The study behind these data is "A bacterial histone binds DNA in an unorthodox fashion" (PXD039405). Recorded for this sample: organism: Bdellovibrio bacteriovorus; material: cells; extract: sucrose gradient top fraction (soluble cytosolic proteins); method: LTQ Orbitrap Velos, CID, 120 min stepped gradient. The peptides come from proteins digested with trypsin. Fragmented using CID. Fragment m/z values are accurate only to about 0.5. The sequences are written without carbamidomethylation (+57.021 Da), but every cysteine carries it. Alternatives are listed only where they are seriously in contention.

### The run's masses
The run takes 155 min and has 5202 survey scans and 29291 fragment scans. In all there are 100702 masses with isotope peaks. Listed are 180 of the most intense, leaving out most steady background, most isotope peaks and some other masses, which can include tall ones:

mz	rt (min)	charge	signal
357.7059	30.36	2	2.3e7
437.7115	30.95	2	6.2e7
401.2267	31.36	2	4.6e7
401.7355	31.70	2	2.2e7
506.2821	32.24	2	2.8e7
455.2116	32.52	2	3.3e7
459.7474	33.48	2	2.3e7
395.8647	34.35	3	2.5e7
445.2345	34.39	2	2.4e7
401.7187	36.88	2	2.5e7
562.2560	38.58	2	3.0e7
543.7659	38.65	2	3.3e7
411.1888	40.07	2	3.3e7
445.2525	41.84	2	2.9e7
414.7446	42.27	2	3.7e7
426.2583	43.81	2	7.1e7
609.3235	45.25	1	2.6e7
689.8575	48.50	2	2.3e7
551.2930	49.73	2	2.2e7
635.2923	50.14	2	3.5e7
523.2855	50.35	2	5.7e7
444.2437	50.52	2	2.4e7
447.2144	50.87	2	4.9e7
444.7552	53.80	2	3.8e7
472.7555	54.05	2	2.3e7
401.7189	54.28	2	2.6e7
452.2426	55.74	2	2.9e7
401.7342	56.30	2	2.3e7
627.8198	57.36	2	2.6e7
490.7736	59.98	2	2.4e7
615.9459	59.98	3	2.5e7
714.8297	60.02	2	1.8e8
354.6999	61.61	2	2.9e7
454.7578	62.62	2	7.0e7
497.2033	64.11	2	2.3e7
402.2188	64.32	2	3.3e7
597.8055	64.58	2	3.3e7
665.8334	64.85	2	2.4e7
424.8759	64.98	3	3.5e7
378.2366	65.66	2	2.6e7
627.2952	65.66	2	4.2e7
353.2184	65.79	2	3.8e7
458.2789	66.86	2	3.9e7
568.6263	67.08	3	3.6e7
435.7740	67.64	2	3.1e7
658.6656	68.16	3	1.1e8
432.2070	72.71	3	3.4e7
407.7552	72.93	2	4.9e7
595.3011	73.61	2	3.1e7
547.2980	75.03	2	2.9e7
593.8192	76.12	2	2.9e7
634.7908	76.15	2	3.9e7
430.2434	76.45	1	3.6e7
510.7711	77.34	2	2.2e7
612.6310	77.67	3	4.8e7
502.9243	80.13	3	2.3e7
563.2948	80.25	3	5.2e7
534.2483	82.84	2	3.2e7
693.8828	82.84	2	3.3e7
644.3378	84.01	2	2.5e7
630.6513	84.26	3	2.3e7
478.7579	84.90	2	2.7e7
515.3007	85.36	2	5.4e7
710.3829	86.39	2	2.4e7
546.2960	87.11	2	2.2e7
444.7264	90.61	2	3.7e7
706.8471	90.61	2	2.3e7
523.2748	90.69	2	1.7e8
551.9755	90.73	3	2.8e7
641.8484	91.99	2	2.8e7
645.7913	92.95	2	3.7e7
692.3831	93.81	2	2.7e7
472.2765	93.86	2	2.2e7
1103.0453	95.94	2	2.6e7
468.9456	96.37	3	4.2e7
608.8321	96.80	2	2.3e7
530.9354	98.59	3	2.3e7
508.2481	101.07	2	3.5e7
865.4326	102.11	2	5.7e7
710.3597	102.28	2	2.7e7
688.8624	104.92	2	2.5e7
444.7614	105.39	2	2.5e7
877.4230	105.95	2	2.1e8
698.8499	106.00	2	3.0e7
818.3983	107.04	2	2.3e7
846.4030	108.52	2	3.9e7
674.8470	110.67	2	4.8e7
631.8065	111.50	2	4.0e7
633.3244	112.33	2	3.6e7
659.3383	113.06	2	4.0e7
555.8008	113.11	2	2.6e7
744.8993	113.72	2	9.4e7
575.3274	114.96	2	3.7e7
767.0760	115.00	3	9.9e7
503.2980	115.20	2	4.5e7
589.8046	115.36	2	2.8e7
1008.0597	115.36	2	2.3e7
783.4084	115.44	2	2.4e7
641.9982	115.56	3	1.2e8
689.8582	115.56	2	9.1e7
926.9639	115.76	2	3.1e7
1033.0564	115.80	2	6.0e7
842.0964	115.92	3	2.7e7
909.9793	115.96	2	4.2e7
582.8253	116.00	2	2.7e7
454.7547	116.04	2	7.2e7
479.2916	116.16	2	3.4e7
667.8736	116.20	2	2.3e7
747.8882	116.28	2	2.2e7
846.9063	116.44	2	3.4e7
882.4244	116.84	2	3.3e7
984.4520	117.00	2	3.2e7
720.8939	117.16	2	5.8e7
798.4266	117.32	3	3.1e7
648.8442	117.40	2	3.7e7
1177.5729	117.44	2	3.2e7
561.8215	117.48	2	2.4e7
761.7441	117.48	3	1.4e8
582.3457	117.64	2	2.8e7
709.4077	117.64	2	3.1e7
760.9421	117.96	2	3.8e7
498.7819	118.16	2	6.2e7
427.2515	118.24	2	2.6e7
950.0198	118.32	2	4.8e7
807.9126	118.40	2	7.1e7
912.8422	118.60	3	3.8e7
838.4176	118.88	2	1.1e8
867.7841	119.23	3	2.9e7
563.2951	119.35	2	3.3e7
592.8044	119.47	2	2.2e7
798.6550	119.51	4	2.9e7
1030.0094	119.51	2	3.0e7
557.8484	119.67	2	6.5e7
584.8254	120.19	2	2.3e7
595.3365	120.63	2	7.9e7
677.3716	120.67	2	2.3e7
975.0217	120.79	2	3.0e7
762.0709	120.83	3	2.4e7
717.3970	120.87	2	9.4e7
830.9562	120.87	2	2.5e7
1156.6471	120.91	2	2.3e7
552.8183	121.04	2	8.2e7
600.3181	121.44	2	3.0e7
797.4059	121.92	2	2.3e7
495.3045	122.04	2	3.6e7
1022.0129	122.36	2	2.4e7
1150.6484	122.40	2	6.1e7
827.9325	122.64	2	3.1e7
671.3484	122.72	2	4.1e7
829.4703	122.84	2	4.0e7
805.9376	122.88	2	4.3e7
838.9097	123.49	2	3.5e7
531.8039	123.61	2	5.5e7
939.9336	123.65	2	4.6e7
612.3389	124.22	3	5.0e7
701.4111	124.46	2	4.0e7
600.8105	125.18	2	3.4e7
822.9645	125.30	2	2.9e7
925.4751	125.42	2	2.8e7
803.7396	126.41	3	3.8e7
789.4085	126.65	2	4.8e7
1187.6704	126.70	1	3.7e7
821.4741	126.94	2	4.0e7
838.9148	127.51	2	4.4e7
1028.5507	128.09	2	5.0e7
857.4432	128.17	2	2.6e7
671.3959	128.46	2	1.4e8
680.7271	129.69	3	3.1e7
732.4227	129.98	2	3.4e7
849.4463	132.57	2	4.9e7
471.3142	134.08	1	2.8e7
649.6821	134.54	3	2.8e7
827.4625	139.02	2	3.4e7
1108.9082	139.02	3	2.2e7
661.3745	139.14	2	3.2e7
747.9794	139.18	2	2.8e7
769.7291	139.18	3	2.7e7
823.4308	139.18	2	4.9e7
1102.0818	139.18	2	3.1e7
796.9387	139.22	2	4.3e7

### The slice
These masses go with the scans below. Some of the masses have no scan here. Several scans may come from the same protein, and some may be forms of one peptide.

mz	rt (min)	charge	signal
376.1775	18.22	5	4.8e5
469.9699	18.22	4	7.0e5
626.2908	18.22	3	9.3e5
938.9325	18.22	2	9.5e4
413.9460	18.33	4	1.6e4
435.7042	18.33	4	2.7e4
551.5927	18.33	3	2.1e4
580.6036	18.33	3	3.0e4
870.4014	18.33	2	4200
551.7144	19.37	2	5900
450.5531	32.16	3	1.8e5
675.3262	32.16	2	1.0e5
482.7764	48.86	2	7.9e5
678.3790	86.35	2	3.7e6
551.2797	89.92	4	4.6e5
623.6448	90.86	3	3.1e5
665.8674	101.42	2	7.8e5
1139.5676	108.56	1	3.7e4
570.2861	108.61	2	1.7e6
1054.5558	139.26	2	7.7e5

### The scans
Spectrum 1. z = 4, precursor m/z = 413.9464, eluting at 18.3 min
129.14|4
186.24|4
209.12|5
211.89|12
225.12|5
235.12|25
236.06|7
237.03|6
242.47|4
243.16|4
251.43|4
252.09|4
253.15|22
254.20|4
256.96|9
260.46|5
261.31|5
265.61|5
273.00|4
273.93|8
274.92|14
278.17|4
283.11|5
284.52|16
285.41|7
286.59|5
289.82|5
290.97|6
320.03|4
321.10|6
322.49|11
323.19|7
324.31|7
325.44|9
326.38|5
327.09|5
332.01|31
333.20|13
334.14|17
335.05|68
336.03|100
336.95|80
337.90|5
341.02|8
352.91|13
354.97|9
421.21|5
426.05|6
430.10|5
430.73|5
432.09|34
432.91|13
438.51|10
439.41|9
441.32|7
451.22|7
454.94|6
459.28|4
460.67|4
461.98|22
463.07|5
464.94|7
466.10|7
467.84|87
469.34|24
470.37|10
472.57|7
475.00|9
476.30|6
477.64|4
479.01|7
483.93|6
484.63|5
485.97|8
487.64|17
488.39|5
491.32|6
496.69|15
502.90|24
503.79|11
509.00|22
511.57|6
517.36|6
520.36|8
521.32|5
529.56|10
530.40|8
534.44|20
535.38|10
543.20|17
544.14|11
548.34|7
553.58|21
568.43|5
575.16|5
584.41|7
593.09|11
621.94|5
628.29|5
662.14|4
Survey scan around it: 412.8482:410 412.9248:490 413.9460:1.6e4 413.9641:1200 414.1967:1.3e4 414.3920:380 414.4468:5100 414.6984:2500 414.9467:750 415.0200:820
Marked peaks:
332.01	y4
469.34	y5
432.09	y9++
553.58	y11++
467.84	y14+++
253.15	b2
662.14	b6
475.00	b9++
543.20	b10++
593.09	b11++
235.12	b2-H2O or y5++
470.37	y5 isotope
Potential peptides:
#1 DHSAHNQSAHVHGAGK [secure, 99%]

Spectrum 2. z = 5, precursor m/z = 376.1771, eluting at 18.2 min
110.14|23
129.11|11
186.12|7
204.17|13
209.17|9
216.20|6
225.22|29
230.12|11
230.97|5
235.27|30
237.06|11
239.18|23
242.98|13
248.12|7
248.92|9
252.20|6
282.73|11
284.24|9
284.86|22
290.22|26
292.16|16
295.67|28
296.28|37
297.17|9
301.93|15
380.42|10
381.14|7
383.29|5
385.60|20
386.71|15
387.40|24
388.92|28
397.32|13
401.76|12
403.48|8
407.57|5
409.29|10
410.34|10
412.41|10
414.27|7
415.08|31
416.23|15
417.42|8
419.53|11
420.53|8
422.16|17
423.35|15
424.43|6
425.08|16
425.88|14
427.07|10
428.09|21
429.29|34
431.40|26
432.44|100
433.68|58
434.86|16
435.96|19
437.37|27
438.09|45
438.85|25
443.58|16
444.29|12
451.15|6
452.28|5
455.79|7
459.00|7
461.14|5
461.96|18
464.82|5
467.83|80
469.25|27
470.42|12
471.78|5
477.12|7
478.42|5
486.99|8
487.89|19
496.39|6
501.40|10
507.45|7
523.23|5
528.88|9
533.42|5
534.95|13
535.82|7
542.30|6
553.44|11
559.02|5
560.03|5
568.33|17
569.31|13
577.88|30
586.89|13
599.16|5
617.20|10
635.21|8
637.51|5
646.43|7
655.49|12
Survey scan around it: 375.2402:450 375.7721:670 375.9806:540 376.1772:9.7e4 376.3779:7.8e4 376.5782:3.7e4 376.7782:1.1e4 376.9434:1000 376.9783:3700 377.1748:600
Relative to scan 1, this peptide measures about 224.09 Da heavier. Shared peaks include scan 1's y5, y9++, y11++ and y14+++. Shifted by that mass, divided by the ion's charge: that scan's b2 to 477.12 (b4 here), b9++ to 586.89 (b11++ here), b10++ to 655.49 (b12++ here).
Marked peaks:
204.17	y2
469.25	y5
235.27	y5++
568.33	y6
432.44	y9++
496.39	y10++
553.44	y11++
415.08	y12+++
467.83	y14+++
225.22	b2
477.12	b4
635.21	b6
586.89	b11++
655.49	b12++
470.42	y5 isotope
Potential peptides:
#1 HSDHSAHNQSAHVHGAGK [secure, 99%]

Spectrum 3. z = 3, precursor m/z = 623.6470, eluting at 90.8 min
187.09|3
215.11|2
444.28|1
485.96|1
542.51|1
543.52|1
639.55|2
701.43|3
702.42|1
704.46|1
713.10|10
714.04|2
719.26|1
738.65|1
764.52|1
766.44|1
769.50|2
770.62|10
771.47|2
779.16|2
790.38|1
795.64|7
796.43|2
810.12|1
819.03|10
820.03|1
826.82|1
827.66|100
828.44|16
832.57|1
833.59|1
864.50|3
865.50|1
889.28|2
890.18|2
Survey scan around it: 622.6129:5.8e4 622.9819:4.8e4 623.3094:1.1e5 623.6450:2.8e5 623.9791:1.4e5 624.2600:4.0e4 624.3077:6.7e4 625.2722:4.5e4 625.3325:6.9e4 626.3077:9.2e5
Marked peaks: none made
Potential peptides: unidentified

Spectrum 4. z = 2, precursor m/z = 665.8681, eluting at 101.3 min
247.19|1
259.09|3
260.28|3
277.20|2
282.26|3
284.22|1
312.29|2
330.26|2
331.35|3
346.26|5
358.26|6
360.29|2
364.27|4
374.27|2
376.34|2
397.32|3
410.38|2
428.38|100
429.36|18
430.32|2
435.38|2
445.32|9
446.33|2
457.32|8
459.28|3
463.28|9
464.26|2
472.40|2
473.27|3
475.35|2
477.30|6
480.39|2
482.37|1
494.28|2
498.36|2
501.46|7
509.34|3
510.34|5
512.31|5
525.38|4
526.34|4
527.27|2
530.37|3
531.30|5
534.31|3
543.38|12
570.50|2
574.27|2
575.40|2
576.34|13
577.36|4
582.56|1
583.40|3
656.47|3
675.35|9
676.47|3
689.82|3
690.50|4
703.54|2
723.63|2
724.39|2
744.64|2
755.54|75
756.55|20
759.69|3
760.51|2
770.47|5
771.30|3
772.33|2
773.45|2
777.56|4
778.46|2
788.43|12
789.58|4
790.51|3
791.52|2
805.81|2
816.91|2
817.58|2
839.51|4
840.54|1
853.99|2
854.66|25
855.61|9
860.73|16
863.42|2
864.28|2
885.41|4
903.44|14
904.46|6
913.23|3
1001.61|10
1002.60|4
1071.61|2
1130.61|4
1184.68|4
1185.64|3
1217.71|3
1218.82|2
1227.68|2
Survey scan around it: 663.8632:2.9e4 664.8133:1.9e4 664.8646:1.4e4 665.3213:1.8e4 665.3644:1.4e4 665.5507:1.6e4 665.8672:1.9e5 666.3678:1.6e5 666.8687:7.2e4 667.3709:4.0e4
Marked peaks:
260.28	y2
331.35	y3
428.38	y4
543.38	y5
656.47	y6
755.54	y7
854.66	y8
1001.61	y9
1130.61	y10
1217.71	y11
330.26	b3
477.30	b4
576.34	b5
675.35	b6
788.43	b7
903.44	b8
1071.61	b10
1184.68	b11
525.38	y5-H2O
312.29	b3-H2O
459.28	b4-H2O
770.47	b7-H2O
885.41	b8-H2O
429.36	y4 isotope
577.36	b5 isotope
676.47	b6 isotope
756.55	y7 isotope
771.30	b7-H2O isotope
789.58	b7 isotope
855.61	y8 isotope
904.46	b8 isotope
1002.60	y9 isotope
1185.64	b11 isotope
1218.82	y11 isotope
Potential peptides:
#1 ISEM[Oxidation]VVLDPALK [secure, 99%]

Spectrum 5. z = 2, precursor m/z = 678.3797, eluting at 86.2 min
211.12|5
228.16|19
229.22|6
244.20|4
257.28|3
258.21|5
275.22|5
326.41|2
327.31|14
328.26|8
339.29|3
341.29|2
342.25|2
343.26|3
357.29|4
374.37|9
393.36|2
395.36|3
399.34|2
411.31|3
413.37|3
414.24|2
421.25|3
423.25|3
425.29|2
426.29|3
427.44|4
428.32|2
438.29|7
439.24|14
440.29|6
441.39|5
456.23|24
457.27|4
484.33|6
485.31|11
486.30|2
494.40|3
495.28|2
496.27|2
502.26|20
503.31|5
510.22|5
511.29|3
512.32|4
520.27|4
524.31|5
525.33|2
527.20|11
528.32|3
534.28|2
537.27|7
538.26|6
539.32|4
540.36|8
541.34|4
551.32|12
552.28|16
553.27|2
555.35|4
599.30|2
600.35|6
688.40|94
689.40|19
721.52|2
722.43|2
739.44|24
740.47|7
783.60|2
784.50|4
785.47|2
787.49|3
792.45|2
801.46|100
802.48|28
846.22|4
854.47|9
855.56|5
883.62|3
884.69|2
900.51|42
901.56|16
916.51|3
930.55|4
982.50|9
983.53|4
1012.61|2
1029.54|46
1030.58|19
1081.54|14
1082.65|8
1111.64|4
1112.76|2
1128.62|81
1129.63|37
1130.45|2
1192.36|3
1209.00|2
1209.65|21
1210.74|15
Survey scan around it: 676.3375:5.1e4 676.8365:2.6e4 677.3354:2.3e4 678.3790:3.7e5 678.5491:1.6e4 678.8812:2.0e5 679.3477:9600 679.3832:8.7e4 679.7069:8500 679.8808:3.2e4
Marked peaks:
275.22	y2
374.37	y3
502.26	y4
688.40	y6
801.46	y7
900.51	y8
1029.54	y9
1128.62	y10
228.16	b2
327.31	b3
456.23	b4
555.35	b5
739.44	b7
854.47	b8
982.50	b9
1081.54	b10
1209.65	b11
484.33	y4-H2O
485.31	y4-NH3
599.30	y5-H2O
600.35	y5-NH3
1111.64	y10-NH3
211.12	b2-NH3
438.29	b4-H2O
439.24	b4-NH3
537.27	b5-H2O
721.52	b7-H2O
722.43	b7-NH3
457.27	b4 isotope
486.30	y4-NH3 isotope
503.31	y4 isotope
689.40	y6 isotope
740.47	b7 isotope
802.48	y7 isotope
855.56	b8 isotope
901.56	y8 isotope
983.53	b9 isotope
1030.58	y9 isotope
1082.65	b10 isotope
1112.76	y10-NH3 isotope
1129.63	y10 isotope
1210.74	b11 isotope
Potential peptides:
#1 VQVEVLADQVQK [secure, 99%]

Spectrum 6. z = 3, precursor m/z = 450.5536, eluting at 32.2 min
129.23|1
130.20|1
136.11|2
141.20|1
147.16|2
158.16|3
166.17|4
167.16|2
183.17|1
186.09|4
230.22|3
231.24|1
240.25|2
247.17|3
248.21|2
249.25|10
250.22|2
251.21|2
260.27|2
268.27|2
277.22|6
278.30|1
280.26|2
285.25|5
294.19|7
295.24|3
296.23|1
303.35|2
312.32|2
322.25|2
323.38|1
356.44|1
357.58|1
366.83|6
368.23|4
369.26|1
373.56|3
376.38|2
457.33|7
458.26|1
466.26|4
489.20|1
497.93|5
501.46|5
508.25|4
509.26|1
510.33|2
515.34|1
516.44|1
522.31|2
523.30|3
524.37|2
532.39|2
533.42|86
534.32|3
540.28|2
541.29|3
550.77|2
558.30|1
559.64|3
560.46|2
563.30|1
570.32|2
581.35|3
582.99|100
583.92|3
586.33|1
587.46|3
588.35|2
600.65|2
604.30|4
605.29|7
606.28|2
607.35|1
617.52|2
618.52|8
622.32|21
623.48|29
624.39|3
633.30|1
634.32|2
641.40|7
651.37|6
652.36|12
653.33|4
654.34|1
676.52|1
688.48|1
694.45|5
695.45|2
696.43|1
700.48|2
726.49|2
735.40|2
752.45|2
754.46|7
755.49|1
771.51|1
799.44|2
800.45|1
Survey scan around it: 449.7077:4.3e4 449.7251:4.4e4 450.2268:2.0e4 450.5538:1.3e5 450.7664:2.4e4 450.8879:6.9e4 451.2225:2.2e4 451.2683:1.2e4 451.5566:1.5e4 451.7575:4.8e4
Marked peaks:
147.16	y1
532.39	y4
366.83	y6++
497.93	y8++
533.42	y9++
582.99	y10++
186.09	b2
158.16	a2
Potential peptides:
#1 NAVAM[Oxidation]DSLNDRK [secure, 99%]

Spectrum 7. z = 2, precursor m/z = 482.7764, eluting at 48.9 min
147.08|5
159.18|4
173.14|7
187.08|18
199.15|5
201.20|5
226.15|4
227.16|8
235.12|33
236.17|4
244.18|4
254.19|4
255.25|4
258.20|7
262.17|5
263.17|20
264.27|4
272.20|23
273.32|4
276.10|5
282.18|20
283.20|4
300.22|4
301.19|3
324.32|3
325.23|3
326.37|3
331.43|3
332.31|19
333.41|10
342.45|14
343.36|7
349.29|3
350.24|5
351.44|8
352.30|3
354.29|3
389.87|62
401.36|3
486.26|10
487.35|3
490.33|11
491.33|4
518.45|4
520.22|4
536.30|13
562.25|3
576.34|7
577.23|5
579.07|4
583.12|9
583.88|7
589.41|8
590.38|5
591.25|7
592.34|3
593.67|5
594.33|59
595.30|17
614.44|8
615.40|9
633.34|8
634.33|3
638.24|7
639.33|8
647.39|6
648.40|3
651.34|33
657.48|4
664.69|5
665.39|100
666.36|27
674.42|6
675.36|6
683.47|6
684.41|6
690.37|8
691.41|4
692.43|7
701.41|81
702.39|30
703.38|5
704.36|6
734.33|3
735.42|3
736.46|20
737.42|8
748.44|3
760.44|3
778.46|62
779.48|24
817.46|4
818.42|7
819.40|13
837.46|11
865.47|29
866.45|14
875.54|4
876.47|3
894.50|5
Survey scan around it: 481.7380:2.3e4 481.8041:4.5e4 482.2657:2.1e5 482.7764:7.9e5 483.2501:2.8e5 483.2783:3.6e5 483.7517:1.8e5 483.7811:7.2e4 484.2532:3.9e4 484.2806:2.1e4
Marked peaks:
147.08	y1
332.31	y3
594.33	y5
665.39	y6
778.46	y7
389.87	y7++
865.47	y8
187.08	b2
300.22	b3
633.34	b6
690.37	b7
818.42	b8
258.20	y2-NH3
576.34	y5-H2O
647.39	y6-H2O
760.44	y7-H2O
282.18	b3-H2O
615.40	b6-H2O
159.18	a2
272.20	a3
490.33	a5
595.30	y5 isotope
634.33	b6 isotope
666.36	y6 isotope
691.41	b7 isotope
779.48	y7 isotope
866.45	y8 isotope
Potential peptides:
#1 VSLAFDGKK [secure, 99%]

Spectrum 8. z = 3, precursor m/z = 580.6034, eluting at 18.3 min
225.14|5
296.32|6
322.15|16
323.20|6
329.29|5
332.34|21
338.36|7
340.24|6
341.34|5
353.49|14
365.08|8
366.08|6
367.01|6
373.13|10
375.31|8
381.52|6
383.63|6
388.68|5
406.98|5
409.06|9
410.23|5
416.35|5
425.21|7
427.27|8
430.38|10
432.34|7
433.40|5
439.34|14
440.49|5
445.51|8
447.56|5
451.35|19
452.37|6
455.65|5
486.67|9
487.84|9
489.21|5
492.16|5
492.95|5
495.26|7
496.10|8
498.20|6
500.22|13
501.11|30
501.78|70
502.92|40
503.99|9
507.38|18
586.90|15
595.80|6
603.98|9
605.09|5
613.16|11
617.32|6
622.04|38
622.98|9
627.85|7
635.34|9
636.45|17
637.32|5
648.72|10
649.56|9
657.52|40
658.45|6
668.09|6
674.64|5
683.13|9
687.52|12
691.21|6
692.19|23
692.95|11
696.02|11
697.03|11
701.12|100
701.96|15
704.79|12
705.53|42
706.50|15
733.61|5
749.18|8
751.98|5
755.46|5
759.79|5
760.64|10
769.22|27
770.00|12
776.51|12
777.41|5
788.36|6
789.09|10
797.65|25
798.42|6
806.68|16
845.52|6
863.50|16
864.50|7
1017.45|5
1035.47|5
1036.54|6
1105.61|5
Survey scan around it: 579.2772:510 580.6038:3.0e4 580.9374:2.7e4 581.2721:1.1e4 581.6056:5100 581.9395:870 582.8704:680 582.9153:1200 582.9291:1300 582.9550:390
Relative to scan 1, the neutral mass is about 87.03 Da heavier. The two peak together, so the shorter may have broken off the longer in the ion source. The peaks in common include that scan's y4 and y9++. Moved by the same mass, divided by the ion's charge: that scan's b2 to 340.24 (b3 here), b10++ to 586.90 (b11++ here), b11++ to 636.45 (b12++ here).
Marked peaks:
332.34	y4
705.53	y7
353.49	y7++
776.51	y8
863.50	y9
432.34	y9++
1105.61	y11
622.04	y12++
657.52	y13++
701.12	y14++
340.24	b3
427.27	b4
498.20	b5
635.34	b6
439.34	b8++
1035.47	b10
586.90	b11++
636.45	b12++
704.79	b13++
733.61	b14++
769.22	b15++
797.65	b16++
451.35	y5-H2O
687.52	y7-H2O
617.32	b6-H2O
430.38	b8-H2O++
696.02	b13-H2O++
706.50	y7 isotope
777.41	y8 isotope
864.50	y9 isotope
Potential peptides:
#1 SDHSAHNQSAHVHGAGK [secure, 99%]

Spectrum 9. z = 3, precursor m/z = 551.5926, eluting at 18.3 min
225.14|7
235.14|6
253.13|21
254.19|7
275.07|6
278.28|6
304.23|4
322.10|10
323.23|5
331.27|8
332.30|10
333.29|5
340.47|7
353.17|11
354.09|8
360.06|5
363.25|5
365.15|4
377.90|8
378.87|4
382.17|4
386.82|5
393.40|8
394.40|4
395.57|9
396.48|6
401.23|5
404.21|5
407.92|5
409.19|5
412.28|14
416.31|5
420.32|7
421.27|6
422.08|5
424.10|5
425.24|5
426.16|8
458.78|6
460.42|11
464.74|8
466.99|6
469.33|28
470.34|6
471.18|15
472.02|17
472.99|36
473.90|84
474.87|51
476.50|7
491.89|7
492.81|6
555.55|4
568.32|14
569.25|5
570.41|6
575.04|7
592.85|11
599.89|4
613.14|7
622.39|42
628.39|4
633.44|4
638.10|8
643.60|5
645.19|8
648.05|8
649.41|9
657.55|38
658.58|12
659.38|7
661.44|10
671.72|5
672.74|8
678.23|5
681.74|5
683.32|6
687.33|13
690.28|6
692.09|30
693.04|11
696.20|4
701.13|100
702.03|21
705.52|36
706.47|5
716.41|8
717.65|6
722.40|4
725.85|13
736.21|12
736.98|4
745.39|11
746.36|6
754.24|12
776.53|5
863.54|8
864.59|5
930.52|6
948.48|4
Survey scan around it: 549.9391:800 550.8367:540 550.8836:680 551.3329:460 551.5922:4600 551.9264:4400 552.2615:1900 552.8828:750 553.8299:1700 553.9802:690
The same neutral mass as scan 1, at another charge and at about the same time. Shared peaks include that scan's b2, b11++, y4 and y5.
Marked peaks:
332.30	y4
469.33	y5
568.32	y6
705.52	y7
776.53	y8
863.54	y9
657.55	y13++
701.13	y14++
253.13	b2
948.48	b9
592.85	b11++
661.44	b12++
460.42	b13+++
754.24	b15++
687.33	y7-H2O
692.09	y14-H2O++
322.10	b3-H2O
716.41	b14-H2O++
395.57	b7++ or b11+++
470.34	y5 isotope
569.25	y6 isotope
706.47	y7 isotope
864.59	y9 isotope
Potential peptides:
#1 DHSAHNQSAHVHGAGK [secure, 99%]

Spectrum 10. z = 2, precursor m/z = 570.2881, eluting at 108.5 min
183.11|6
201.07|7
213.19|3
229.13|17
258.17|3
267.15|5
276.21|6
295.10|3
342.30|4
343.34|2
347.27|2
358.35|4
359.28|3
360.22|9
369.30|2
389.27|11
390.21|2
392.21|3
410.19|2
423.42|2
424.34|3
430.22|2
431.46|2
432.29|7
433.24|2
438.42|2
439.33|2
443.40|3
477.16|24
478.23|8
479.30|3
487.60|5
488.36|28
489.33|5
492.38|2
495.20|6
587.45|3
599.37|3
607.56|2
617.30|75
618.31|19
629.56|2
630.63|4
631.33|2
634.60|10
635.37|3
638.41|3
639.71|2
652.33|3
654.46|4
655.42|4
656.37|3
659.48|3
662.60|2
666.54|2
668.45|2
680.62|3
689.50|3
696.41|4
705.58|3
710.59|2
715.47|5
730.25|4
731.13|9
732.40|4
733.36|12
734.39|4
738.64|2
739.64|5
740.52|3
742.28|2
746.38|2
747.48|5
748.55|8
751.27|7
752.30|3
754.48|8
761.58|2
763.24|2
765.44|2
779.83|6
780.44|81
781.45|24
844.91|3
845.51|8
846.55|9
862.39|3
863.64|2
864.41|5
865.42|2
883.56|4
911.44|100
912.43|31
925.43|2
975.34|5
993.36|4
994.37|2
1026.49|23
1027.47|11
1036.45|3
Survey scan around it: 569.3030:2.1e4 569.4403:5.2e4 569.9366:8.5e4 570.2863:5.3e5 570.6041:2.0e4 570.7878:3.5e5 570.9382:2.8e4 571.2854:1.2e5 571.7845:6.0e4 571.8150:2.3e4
Marked peaks:
276.21	y2
389.27	y3
488.36	y4
617.30	y5
780.44	y6
911.44	y7
1026.49	y8
229.13	b2
360.22	b3
652.33	b5
751.27	b6
864.41	b7
258.17	y2-H2O
599.37	y5-H2O
733.36	b6-H2O
846.55	b7-H2O
201.07	a2
390.21	y3 isotope
489.33	y4 isotope
618.31	y5 isotope
734.39	b6-H2O isotope
752.30	b6 isotope
781.45	y6 isotope
865.42	b7 isotope
912.43	y7 isotope
1027.47	y8 isotope
Potential peptides:
#1 LDMYEVIEK [secure, 99%]

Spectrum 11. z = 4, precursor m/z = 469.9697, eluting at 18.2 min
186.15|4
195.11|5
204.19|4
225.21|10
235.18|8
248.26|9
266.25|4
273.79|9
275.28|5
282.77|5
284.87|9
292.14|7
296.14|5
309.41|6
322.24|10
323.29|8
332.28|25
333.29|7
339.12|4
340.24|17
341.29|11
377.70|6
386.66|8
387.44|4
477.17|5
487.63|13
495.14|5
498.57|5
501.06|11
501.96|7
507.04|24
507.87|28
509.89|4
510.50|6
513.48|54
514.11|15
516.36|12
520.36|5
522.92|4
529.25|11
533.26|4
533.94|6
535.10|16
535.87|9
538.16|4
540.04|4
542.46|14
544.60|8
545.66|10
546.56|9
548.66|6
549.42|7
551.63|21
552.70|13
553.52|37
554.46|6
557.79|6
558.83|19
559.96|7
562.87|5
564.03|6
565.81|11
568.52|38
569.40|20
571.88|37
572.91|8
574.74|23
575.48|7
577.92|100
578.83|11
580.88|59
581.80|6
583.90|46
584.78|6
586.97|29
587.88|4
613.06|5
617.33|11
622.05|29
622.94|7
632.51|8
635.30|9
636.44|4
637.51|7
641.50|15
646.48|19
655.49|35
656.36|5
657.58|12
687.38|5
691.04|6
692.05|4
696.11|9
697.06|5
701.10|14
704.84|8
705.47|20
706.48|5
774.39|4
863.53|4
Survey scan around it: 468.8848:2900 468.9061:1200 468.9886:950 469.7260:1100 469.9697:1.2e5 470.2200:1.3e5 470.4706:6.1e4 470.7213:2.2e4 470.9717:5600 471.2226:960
The same neutral mass as scan 2, at another charge and at about the same time. Shared peaks include scan 2's b2, b4, b6, b11++, b12++, y2, y6 and y11++.
Marked peaks:
204.19	y2
275.28	y3
332.28	y4
568.52	y6
284.87	y6++
705.47	y7
863.53	y9
553.52	y11++
622.05	y12++
657.58	y13++
701.10	y14++
513.48	y15+++
580.88	y17+++
225.21	b2
340.24	b3
477.17	b4
635.30	b6
507.87	b9++
586.97	b11++
655.49	b12++
704.84	b13++
322.24	b3-H2O
617.33	b6-H2O
542.46	b10-H2O++
646.48	b12-H2O++
577.92	b17+++ or b11-H2O++
636.44	b6 isotope
706.48	y7 isotope
Potential peptides:
#1 HSDHSAHNQSAHVHGAGK [secure, 99%]

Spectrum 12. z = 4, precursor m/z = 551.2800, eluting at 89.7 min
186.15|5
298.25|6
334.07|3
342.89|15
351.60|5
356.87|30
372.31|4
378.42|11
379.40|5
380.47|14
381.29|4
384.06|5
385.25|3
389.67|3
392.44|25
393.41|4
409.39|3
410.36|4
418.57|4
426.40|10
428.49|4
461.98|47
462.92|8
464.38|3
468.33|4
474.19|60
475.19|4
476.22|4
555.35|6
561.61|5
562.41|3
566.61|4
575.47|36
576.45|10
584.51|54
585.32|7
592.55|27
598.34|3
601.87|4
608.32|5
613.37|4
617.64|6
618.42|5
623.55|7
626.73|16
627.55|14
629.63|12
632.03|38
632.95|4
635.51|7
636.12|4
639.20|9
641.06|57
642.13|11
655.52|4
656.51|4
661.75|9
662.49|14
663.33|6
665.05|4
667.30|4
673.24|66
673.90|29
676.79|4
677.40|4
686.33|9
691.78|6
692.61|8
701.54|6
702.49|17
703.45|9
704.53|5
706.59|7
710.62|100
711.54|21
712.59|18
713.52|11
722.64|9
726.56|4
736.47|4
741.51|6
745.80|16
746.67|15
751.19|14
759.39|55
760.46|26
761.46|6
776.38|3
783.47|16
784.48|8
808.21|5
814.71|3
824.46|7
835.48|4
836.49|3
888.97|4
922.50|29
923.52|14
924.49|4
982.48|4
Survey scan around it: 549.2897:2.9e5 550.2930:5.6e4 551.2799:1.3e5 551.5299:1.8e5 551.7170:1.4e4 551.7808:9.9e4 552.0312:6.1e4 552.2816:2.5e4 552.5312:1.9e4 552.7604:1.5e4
Marked peaks:
426.40	y4
555.35	y5
702.49	y6
759.39	y7
380.47	y7++
922.50	y8
461.98	y8++
626.73	y11++
710.62	y13++
474.19	y13+++
745.80	y14++
592.55	y16+++
673.24	y18+++
186.15	b2
575.47	b5
356.87	b6++
783.47	b7
392.44	b7++
584.51	b11++
641.06	b12++
722.64	b13++
751.19	b14++
686.33	b19+++
632.03	b12-H2O++
576.45	b5 isotope
703.45	y6 isotope
760.46	y7 isotope
784.48	b7 isotope
923.52	y8 isotope
Potential peptides:
#1 GKLEFHAPAESIYGFEHAAK [secure, 99%]

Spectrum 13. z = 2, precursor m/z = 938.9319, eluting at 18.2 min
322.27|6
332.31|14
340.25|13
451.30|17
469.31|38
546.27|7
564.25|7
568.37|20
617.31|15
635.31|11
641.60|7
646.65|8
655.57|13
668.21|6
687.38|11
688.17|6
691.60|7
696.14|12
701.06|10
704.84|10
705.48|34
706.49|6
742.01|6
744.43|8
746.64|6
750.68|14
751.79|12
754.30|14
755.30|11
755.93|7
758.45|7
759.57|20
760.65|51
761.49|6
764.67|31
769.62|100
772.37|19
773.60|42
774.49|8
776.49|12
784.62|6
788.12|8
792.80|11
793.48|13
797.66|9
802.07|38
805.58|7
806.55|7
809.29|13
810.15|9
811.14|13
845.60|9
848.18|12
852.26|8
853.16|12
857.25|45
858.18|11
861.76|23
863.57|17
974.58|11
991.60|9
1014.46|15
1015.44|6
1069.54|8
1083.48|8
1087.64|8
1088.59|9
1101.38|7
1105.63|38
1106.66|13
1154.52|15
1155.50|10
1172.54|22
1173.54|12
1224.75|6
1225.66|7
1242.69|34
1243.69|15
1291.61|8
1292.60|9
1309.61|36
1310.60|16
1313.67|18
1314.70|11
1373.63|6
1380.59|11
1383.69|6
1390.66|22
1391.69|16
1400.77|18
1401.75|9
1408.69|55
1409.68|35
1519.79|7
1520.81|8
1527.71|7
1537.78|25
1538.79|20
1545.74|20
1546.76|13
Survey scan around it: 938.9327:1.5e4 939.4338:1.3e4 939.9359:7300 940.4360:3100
The same neutral mass as scan 2, at another charge and at about the same time. Recurring here: that scan's b6, y5 and y6.
Marked peaks:
332.31	y4
469.31	y5
568.37	y6
705.48	y7
776.49	y8
863.57	y9
991.60	y10
1105.63	y11
1242.69	y12
1313.67	y13
1400.77	y14
701.06	y14++
1537.78	y15
769.62	y15++
340.25	b3
564.25	b5
635.31	b6
772.37	b7
1014.46	b9
1101.38	b10
1172.54	b11
1309.61	b12
1408.69	b13
1545.74	b14
773.60	b14++
802.07	b15++
451.30	y5-H2O
687.38	y7-H2O
758.45	y8-H2O
974.58	y10-NH3
1087.64	y11-H2O
1088.59	y11-NH3
1224.75	y12-H2O
1225.66	y12-NH3
1383.69	y14-NH3
1519.79	y15-H2O
1520.81	y15-NH3
322.27	b3-H2O
546.27	b5-H2O
617.31	b6-H2O
754.30	b7-H2O
1083.48	b10-H2O
1154.52	b11-H2O
1291.61	b12-H2O
1292.60	b12-NH3
1390.66	b13-H2O
1527.71	b14-H2O
744.43	a7
706.49	y7 isotope
1015.44	b9 isotope
1106.66	y11 isotope
1173.54	b11 isotope
1243.69	y12 isotope
1310.60	b12 isotope
1314.70	y13 isotope
1401.75	y14 isotope
1409.68	b13 isotope
1538.79	y15 isotope
1546.76	b14 isotope
Potential peptides:
#1 HSDHSAHNQSAHVHGAGK [secure, 99%]

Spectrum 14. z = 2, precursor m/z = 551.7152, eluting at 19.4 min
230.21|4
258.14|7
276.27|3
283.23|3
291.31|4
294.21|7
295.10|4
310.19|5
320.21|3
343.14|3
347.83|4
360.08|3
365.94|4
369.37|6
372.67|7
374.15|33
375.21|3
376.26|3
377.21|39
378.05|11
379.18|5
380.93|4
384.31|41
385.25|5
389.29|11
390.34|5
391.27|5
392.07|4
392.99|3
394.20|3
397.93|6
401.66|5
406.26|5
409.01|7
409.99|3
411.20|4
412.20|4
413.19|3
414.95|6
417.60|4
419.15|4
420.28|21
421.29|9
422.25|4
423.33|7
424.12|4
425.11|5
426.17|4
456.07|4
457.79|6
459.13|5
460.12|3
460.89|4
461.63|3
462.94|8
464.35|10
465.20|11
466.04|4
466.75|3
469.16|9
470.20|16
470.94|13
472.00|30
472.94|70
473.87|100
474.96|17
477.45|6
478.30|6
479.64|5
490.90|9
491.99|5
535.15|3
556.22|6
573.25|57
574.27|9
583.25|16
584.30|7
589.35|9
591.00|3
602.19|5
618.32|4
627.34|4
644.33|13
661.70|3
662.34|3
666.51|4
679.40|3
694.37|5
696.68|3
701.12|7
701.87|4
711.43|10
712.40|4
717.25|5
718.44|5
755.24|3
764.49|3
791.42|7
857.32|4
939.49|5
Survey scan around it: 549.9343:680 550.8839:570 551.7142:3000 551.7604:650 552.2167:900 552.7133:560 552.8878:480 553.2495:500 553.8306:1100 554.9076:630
Marked peaks: none made
Potential peptides: no peptide assigned

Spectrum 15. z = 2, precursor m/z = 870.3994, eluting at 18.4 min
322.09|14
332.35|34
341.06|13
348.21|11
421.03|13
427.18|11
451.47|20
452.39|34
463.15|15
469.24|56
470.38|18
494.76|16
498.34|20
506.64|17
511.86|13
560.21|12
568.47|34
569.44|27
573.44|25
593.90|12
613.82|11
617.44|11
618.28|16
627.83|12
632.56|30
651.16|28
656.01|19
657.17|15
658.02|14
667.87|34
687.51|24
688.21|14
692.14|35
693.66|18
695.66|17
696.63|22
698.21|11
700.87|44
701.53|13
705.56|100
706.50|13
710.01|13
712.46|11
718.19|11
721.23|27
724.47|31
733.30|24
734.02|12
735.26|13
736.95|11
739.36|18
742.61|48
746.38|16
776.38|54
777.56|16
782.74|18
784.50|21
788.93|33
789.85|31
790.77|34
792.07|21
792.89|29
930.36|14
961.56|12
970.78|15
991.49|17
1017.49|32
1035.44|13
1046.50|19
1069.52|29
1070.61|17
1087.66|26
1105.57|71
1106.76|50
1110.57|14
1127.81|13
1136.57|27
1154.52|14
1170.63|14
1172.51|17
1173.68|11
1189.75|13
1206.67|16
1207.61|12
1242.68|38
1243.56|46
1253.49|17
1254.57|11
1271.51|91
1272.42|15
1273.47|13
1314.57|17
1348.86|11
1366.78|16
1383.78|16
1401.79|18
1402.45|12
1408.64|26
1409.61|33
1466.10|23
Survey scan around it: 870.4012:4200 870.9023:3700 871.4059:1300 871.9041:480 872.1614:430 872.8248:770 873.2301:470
The same neutral mass as scan 8, at another charge and at about the same time. Recurring here: scan 8's b4, b5, b10, y4, y7, y8, y11 and y14++.
Marked peaks:
332.35	y4
469.24	y5
568.47	y6
705.56	y7
776.38	y8
991.49	y10
1105.57	y11
1242.68	y12
700.87	y14++
427.18	b4
498.34	b5
1035.44	b10
1172.51	b11
1271.51	b12
1408.64	b13
687.51	y7-H2O
322.09	b3-H2O
1017.49	b10-H2O
1154.52	b11-H2O
1253.49	b12-H2O
470.38	y5 isotope
706.50	y7 isotope
777.56	y8 isotope
1106.76	y11 isotope
1173.68	b11 isotope
1272.42	b12 isotope
Potential peptides:
#1 SDHSAHNQSAHVHGAGK [secure, 99%]

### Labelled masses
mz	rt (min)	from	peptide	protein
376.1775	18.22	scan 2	HSDHSAHNQSAHVHGAGK	DUF2796 domain-containing protein (Q6MNX0)
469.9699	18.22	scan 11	HSDHSAHNQSAHVHGAGK	DUF2796 domain-containing protein (Q6MNX0)
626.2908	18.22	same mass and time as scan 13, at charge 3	HSDHSAHNQSAHVHGAGK	DUF2796 domain-containing protein (Q6MNX0)
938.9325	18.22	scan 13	HSDHSAHNQSAHVHGAGK	DUF2796 domain-containing protein (Q6MNX0)
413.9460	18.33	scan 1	DHSAHNQSAHVHGAGK	DUF2796 domain-containing protein (Q6MNX0)
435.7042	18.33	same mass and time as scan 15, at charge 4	SDHSAHNQSAHVHGAGK	DUF2796 domain-containing protein (Q6MNX0)
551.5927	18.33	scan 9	DHSAHNQSAHVHGAGK	DUF2796 domain-containing protein (Q6MNX0)
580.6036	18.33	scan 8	SDHSAHNQSAHVHGAGK	DUF2796 domain-containing protein (Q6MNX0)
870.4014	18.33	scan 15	SDHSAHNQSAHVHGAGK	DUF2796 domain-containing protein (Q6MNX0)
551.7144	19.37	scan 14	unlabelled	-
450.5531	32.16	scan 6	NAVAM[Oxidation]DSLNDRK	Putative lipoprotein (Q6MR26)
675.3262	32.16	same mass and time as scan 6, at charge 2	NAVAM[Oxidation]DSLNDRK	Putative lipoprotein (Q6MR26)
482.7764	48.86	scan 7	VSLAFDGKK	DUF2796 domain-containing protein (Q6MNX0)
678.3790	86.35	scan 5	VQVEVLADQVQK	DUF2796 domain-containing protein (Q6MNX0)
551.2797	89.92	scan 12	GKLEFHAPAESIYGFEHAAK	DUF2796 domain-containing protein (Q6MNX0)
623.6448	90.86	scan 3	unlabelled	-
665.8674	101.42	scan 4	ISEM[Oxidation]VVLDPALK	DUF2796 domain-containing protein (Q6MNX0)
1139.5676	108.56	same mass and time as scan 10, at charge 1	LDMYEVIEK	DUF2796 domain-containing protein (Q6MNX0)
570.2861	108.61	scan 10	LDMYEVIEK	DUF2796 domain-containing protein (Q6MNX0)
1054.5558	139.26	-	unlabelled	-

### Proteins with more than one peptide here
- Scans 1, 2, 4, 5, 7, 8, 9, 10, 11, 12, 13 and 15: 8 peptides of DUF2796 domain-containing protein (Bd1110, Q6MNX0). These scans cover residues 14-60, 79-90, 95-103 and 140-151 of its 165 residues.